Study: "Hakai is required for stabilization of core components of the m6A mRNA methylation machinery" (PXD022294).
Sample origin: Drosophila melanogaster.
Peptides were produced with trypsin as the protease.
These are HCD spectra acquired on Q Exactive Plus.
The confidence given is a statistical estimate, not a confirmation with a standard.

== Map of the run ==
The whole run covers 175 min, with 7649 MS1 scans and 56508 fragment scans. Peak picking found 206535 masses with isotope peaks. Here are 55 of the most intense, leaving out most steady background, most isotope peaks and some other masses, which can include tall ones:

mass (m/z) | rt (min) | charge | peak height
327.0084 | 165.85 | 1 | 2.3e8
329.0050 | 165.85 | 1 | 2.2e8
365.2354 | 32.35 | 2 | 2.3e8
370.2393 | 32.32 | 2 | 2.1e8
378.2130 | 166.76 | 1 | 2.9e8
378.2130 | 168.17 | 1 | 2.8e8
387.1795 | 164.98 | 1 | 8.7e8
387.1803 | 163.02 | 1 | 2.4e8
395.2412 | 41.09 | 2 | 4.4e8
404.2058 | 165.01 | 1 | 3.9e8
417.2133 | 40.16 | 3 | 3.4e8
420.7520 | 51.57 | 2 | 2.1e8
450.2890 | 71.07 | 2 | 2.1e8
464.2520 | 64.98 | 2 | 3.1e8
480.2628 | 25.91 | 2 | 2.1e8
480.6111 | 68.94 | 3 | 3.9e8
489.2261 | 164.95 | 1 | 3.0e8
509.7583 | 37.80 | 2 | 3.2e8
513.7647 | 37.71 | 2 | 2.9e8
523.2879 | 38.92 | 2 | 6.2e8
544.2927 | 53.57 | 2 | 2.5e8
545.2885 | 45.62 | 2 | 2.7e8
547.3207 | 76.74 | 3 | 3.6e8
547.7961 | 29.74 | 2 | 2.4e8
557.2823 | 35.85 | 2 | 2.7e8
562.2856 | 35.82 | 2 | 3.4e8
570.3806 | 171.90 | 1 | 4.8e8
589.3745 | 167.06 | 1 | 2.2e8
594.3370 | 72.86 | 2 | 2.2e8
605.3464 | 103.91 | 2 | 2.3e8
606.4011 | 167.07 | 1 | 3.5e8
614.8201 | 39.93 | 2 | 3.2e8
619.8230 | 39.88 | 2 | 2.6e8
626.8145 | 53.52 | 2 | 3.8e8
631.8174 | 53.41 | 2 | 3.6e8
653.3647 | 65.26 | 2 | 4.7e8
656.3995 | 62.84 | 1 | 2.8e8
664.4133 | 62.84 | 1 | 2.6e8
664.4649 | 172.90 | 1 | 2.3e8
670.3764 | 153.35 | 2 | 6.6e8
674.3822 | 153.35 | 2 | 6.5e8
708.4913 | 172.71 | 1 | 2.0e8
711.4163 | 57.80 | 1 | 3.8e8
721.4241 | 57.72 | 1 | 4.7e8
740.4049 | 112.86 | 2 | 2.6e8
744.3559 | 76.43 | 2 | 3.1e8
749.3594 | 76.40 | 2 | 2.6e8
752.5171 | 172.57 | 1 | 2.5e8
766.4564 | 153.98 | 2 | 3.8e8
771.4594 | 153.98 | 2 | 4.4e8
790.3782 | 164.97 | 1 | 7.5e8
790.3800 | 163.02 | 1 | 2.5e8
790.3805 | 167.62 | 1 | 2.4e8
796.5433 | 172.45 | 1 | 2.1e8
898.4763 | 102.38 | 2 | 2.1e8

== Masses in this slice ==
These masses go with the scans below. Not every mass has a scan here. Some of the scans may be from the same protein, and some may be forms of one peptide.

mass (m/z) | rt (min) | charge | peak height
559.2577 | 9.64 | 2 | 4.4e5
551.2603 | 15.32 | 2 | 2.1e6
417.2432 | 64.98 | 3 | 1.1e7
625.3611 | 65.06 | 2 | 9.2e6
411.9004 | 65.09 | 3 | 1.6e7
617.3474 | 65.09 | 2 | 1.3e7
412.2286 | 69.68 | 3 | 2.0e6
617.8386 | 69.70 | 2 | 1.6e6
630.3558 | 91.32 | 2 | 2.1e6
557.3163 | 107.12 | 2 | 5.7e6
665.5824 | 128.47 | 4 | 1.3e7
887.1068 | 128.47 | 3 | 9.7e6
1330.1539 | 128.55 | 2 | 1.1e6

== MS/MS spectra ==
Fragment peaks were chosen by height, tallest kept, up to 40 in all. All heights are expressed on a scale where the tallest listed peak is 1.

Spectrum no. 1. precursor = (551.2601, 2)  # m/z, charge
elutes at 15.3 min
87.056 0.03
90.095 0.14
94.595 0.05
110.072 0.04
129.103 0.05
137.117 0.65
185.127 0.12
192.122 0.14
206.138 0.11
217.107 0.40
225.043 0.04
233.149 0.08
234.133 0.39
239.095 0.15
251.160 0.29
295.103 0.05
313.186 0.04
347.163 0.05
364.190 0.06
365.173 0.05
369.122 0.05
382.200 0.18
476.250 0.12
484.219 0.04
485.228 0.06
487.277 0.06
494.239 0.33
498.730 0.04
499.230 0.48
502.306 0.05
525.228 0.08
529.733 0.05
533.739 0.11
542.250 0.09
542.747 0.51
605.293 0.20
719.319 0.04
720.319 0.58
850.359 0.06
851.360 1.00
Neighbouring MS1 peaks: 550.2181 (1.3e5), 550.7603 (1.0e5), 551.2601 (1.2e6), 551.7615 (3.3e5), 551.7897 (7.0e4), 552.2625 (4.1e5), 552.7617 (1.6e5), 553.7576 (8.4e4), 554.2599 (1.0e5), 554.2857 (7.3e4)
Candidate sequences:
#1 NK(+8)MDEYQR(+10): confident
Identified fragments: y1 at 185.127, y2 at 313.186, y3 at 476.250, y4 at 605.293, y5 at 720.319, y6 at 851.360, y7(2+) at 494.239, b2 at 251.160, b3 at 382.200, y7-H2O(2+) at 485.228, b2-H2O at 233.149, b2-NH3 at 234.133, b3-H2O at 364.190, b3-NH3 at 365.173, a1 at 87.056, precursor-H2O(2+) at 542.250, precursor-NH3(2+) at 542.747

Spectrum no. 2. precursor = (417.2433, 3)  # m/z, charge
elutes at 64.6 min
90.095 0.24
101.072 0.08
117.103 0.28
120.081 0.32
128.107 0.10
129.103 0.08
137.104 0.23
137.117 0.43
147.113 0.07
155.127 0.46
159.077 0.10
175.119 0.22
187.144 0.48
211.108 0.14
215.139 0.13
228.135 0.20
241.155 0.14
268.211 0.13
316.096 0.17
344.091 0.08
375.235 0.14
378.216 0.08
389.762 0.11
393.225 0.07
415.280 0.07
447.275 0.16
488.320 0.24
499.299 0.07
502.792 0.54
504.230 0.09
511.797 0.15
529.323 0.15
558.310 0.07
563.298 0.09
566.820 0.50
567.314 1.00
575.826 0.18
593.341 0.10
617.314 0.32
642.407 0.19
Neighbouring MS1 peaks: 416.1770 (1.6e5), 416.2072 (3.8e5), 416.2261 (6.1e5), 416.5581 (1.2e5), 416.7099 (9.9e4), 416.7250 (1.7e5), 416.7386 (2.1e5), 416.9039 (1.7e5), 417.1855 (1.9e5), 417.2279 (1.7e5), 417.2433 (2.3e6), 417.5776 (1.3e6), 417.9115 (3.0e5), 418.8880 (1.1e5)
Candidate sequences:
#1 VQEDK(+8)LNFLK(+8): confident
Identified fragments: y1 at 155.127, y2 at 268.211, y3 at 415.280, y4 at 529.323, y5 at 642.407, y6(2+) at 389.762, y7(2+) at 447.275, y8(2+) at 511.797, y9(2+) at 575.826, b2 at 228.135, y1-H2O at 137.117, y8-H2O(2+) at 502.792, y9-H2O(2+) at 566.820, y9-NH3(2+) at 567.314, b2-NH3 at 211.108, immonium Q at 101.072, immonium F at 120.081

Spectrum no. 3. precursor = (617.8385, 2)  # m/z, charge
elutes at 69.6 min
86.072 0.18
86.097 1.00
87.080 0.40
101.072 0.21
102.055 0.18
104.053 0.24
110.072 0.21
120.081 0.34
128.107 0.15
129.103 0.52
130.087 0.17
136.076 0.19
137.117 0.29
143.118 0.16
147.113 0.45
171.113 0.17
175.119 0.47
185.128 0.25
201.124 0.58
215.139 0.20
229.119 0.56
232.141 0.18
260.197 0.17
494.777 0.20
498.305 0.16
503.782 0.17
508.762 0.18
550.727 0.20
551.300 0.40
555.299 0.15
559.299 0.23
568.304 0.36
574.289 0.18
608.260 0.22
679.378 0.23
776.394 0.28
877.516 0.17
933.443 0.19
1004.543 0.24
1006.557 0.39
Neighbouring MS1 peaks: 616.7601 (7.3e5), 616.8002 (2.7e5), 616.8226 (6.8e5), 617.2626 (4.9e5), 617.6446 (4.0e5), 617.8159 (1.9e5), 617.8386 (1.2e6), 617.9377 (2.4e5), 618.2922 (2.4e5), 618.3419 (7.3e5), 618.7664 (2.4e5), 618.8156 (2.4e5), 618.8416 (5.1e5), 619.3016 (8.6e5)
Candidate sequences:
#1 VQ(deam)EDKLNFLK: confident
Identified fragments: y1 at 147.113, y2 at 260.197, y7 at 877.516, y8 at 1006.557, y8(2+) at 503.782, y9(2+) at 568.304, b2 at 229.119, y1-H2O at 129.103, y1-NH3 at 130.087, y8-H2O(2+) at 494.777, y9-H2O(2+) at 559.299, a2 at 201.124, immonium L/I at 86.097, immonium E at 102.055, immonium F at 120.081

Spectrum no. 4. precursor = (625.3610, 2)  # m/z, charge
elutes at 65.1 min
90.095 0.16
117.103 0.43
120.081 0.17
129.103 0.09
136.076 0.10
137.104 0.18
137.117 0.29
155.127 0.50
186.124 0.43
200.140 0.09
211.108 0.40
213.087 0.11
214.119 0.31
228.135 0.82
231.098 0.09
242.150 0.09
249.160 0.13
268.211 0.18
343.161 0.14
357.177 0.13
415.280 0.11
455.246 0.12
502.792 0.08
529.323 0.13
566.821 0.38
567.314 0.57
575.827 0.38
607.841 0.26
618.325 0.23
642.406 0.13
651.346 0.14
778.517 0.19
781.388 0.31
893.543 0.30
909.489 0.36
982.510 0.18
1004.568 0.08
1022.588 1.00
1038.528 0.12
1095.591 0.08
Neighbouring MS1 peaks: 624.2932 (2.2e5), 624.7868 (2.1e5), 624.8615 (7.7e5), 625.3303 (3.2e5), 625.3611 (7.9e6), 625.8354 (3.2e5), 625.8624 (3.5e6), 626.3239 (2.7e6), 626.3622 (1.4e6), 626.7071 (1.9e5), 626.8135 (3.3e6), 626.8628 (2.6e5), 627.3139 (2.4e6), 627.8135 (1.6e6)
The same neutral mass as scan 2, in a different charge state and at about the same time. The peaks in common include scan 2's b2, y1, y2, y3, y4, y5 and y9(2+).
Candidate sequences:
#1 VQEDK(+8)LNFLK(+8): confident
Identified fragments: y1 at 155.127, y2 at 268.211, y3 at 415.280, y4 at 529.323, y5 at 642.406, y6 at 778.517, y7 at 893.543, y8 at 1022.588, y9(2+) at 575.827, b2 at 228.135, b3 at 357.177, b8 at 982.510, b9 at 1095.591, y1-H2O at 137.117, y8-H2O at 1004.568, y8-H2O(2+) at 502.792, y9-H2O(2+) at 566.821, y9-NH3(2+) at 567.314, b2-NH3 at 211.108, a2 at 200.140, immonium F at 120.081

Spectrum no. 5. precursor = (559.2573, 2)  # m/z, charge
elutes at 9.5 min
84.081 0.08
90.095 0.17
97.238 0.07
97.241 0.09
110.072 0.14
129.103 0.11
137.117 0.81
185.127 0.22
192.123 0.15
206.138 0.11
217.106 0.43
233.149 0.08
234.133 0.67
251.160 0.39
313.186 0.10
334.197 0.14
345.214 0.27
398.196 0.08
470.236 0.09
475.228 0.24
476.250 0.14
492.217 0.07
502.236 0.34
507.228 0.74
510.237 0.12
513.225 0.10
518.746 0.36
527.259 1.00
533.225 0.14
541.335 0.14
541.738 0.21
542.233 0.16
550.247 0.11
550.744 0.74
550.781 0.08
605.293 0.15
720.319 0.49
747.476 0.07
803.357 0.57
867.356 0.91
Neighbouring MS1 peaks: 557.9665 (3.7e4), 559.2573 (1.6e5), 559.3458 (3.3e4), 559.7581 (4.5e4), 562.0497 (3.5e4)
Relative to scan 1, this peptide measures about 15.99 Da heavier. Recurring here: that scan's b2, y1, y2, y3, y4 and y5. Moved by the same mass, divided by the ion's charge: scan 1's b3 to 398.196, y6 to 867.356, y7(2+) to 502.236.
Candidate sequences:
#1 NK(+8)M(ox)DEYQR(+10): confident
Identified fragments: y1 at 185.127, y2 at 313.186, y3 at 476.250, y4 at 605.293, y5 at 720.319, y6 at 867.356, y7(2+) at 502.236, b2 at 251.160, b3 at 398.196, b4 at 513.225, y6-CH4SO at 803.357, y7-CH4SO(2+) at 470.236, b2-H2O at 233.149, b2-NH3 at 234.133, b3-CH4SO at 334.197, precursor-CH4SO(2+) at 527.259, precursor-H2O(2+) at 550.247, precursor-NH3(2+) at 550.744

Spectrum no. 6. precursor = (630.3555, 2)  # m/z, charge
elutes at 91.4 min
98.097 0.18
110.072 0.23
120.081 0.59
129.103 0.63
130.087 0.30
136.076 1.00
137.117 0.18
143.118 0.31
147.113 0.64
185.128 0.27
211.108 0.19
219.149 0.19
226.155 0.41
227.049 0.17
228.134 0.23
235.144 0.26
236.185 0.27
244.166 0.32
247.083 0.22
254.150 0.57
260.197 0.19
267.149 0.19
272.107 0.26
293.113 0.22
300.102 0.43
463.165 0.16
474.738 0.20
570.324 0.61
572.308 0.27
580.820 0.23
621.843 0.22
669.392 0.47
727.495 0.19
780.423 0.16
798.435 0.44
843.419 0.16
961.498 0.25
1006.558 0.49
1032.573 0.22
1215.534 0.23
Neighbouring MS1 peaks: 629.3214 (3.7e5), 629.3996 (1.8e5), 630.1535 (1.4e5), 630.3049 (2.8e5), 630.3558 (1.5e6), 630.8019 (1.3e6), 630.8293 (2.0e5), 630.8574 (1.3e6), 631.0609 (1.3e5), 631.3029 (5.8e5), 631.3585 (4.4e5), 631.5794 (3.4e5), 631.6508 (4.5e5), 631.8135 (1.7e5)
Candidate sequences: unknown

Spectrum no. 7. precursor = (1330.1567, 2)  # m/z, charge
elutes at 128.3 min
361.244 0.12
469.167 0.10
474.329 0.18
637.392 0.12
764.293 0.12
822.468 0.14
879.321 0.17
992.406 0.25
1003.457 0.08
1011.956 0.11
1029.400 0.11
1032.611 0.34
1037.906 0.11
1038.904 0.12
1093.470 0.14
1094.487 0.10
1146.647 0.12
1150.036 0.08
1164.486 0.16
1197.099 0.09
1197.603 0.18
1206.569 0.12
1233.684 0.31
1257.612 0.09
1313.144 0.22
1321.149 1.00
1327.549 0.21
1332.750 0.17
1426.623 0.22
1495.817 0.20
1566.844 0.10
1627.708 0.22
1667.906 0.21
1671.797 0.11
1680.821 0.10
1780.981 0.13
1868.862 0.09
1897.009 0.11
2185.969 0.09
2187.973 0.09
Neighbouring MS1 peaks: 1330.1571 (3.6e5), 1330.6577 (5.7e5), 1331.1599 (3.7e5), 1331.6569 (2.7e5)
Candidate sequences:
#1 EHSDASHDITAYVSNPINAYLLTK: confident
Identified fragments: y3 at 361.244, y4 at 474.329, y5 at 637.392, y7 at 822.468, y9 at 1032.611, y10 at 1146.647, y11 at 1233.684, y12 at 1332.750, y13 at 1495.817, y14 at 1566.844, y15 at 1667.906, y16 at 1780.981, y22(2+) at 1197.099, b4 at 469.167, b7 at 764.293, b8 at 879.321, b9 at 992.406, b10 at 1093.470, b11 at 1164.486, b12 at 1327.549, b13 at 1426.623, b15 at 1627.708, b19(2+) at 1011.956, b20 at 2185.969, b21(2+) at 1150.036, b22(2+) at 1206.569, b19-NH3(2+) at 1003.457, precursor-H2O(2+) at 1321.149, y22(2+) iso1 at 1197.603

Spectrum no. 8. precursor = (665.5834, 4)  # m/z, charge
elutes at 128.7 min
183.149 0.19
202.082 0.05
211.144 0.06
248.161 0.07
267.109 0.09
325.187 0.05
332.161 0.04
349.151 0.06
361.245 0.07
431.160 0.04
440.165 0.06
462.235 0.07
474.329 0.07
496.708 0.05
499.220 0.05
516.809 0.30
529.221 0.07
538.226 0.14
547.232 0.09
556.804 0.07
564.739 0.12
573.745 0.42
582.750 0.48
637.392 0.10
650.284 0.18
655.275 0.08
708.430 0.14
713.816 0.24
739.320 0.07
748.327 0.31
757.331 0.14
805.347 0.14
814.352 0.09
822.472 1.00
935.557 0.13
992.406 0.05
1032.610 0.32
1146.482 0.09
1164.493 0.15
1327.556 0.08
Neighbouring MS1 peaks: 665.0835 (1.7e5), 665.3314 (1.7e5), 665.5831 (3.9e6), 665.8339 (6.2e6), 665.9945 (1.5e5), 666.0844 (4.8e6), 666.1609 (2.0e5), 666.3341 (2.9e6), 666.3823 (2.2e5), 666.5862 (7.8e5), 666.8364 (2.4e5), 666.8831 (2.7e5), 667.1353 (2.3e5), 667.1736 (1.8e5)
Same neutral mass as scan 7, at another charge and at about the same time. Shared peaks include scan 7's b9, b11, b12, y3, y4, y5, y7 and y9.
Candidate sequences:
#1 EHSDASHDITAYVSNPINAYLLTK: confident
Identified fragments: y2 at 248.161, y3 at 361.245, y4 at 474.329, y5 at 637.392, y6 at 708.430, y7 at 822.472, y8 at 935.557, y9 at 1032.610, y9(2+) at 516.809, b2 at 267.109, b8(2+) at 440.165, b9 at 992.406, b9(2+) at 496.708, b10(2+) at 547.232, b11 at 1164.493, b11(2+) at 582.750, b12 at 1327.556, b13(2+) at 713.816, b14(2+) at 757.331, b15(2+) at 814.352, b8-H2O(2+) at 431.160, b10-H2O(2+) at 538.226, b11-H2O at 1146.482, b11-H2O(2+) at 573.745, b12-H2O(2+) at 655.275, b14-H2O(2+) at 748.327, b15-H2O(2+) at 805.347, internal PI-CO at 183.149, internal SN at 202.082, internal PI at 211.144, internal NPI at 325.187, internal NAY at 349.151, internal INAY at 462.235

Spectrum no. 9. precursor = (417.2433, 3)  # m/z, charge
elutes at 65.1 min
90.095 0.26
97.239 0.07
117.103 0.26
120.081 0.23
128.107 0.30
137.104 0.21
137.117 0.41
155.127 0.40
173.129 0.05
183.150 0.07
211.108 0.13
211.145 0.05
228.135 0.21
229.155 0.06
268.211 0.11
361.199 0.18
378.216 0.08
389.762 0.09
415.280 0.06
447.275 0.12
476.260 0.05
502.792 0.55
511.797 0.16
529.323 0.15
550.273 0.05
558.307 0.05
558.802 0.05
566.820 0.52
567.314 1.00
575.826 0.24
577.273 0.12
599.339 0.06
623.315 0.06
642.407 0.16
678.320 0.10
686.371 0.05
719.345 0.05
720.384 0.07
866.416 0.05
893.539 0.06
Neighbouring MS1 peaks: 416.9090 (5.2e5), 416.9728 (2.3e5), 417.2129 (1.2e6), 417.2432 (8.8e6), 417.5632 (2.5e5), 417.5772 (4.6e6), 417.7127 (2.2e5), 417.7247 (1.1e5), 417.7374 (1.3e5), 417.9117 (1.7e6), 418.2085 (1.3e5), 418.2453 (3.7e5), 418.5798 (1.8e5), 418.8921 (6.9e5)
The same precursor as scan 2 and at about the same time. The peaks in common include that scan's y2, y3, y4, y5, y6(2+), y7(2+), y8(2+) and y9(2+).
Candidate sequences:
#1 VQEDK(+8)LNFLK(+8): confident
Identified fragments: y1 at 155.127, y2 at 268.211, y3 at 415.280, y4 at 529.323, y5 at 642.407, y6(2+) at 389.762, y7 at 893.539, y7(2+) at 447.275, y8(2+) at 511.797, y9(2+) at 575.826, b2 at 228.135, b6(2+) at 361.199, y1-H2O at 137.117, y8-H2O(2+) at 502.792, y9-H2O(2+) at 566.820, y9-NH3(2+) at 567.314, b2-NH3 at 211.108, immonium F at 120.081

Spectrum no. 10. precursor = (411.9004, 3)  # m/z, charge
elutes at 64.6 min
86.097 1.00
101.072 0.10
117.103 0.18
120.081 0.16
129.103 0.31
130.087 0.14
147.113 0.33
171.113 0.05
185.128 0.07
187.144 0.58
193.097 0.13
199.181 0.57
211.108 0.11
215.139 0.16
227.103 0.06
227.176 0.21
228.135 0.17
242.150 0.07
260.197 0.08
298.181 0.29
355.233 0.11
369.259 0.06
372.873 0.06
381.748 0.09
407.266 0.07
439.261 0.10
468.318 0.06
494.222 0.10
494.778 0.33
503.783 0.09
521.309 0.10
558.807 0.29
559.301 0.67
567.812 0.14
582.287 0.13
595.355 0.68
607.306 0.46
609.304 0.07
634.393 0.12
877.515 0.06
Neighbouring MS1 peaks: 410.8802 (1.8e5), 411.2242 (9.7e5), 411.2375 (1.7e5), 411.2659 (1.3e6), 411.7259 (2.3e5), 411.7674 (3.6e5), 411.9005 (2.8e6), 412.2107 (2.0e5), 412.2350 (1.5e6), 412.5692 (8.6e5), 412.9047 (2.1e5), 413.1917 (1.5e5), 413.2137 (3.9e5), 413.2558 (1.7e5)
Compared with scan 3, this peptide measures about 0.98 Da lighter. Recurring here: that scan's y1, y2, y7 and y8(2+). Shifted by that mass, divided by the ion's charge: scan 3's b2 to 228.135, y9(2+) to 567.812.
Candidate sequences:
#1 VQEDKLNFLK: confident
Identified fragments: y1 at 147.113, y2 at 260.197, y3 at 407.266, y4 at 521.309, y5 at 634.393, y6(2+) at 381.748, y7 at 877.515, y7(2+) at 439.261, y8(2+) at 503.783, y9(2+) at 567.812, b2 at 228.135, y1-H2O at 129.103, y1-NH3 at 130.087, y8-H2O(2+) at 494.778, y9-H2O(2+) at 558.807, y9-NH3(2+) at 559.301, b2-NH3 at 211.108, b5-H2O at 582.287, immonium L/I at 86.097, immonium Q at 101.072, immonium F at 120.081

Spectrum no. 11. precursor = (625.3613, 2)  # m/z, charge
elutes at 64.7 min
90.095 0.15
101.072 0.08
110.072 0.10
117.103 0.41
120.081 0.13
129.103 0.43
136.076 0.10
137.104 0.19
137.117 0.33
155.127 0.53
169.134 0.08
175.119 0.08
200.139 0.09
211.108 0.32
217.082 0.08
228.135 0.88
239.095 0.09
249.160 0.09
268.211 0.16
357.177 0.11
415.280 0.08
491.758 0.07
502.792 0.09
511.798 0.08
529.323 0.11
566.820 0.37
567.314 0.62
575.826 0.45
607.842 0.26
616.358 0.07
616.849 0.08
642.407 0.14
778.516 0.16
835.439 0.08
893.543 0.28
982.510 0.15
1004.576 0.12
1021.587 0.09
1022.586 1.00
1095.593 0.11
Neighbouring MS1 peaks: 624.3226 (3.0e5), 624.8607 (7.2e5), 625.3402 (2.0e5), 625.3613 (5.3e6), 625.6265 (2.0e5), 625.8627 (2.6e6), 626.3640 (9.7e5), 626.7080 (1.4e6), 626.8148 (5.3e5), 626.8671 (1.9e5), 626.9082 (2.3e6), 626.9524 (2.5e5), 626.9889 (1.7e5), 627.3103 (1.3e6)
The same neutral mass as scan 2, in a different charge state and at about the same time. The peaks in common include scan 2's b2, y1, y2, y3, y4, y5, y8(2+) and y9(2+).
Candidate sequences:
#1 VQEDK(+8)LNFLK(+8): confident
Identified fragments: y1 at 155.127, y2 at 268.211, y3 at 415.280, y4 at 529.323, y5 at 642.407, y6 at 778.516, y7 at 893.543, y8 at 1022.586, y8(2+) at 511.798, y9(2+) at 575.826, b2 at 228.135, b3 at 357.177, b7 at 835.439, b8 at 982.510, b8(2+) at 491.758, b9 at 1095.593, y1-H2O at 137.117, y8-H2O at 1004.576, y8-H2O(2+) at 502.792, y9-H2O(2+) at 566.820, y9-NH3(2+) at 567.314, b2-NH3 at 211.108, a2 at 200.139, precursor-H2O(2+) at 616.358, precursor-NH3(2+) at 616.849, immonium Q at 101.072, immonium F at 120.081

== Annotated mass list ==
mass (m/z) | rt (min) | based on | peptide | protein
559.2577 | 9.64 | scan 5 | NK(+8)M(ox)DEYQR(+10) | PH4alphaEFB
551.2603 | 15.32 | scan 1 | NK(+8)MDEYQR(+10) | PH4alphaEFB
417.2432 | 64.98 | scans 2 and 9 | VQEDK(+8)LNFLK(+8) | PH4alphaEFB
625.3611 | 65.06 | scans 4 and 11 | VQEDK(+8)LNFLK(+8) | PH4alphaEFB
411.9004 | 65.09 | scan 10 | VQEDKLNFLK | PH4alphaEFB
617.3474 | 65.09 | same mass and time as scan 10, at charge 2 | VQEDKLNFLK | PH4alphaEFB
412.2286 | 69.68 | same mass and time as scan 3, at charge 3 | VQ(deam)EDKLNFLK | PH4alphaEFB
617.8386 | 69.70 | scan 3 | VQ(deam)EDKLNFLK | PH4alphaEFB
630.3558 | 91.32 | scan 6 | unassigned | -
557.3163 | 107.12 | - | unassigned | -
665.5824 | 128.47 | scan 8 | EHSDASHDITAYVSNPINAYLLTK | PH4alphaEFB
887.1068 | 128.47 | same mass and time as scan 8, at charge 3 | EHSDASHDITAYVSNPINAYLLTK | PH4alphaEFB
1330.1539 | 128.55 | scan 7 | EHSDASHDITAYVSNPINAYLLTK | PH4alphaEFB

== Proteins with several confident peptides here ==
- Scans 1, 2, 3, 4, 5, 7, 8, 9, 10 and 11: 3 peptides of procollagen-proline 4-dioxygenase (PH4alphaEFB, Q9VA69). These scans cover residues 52-93 of its 550 residues.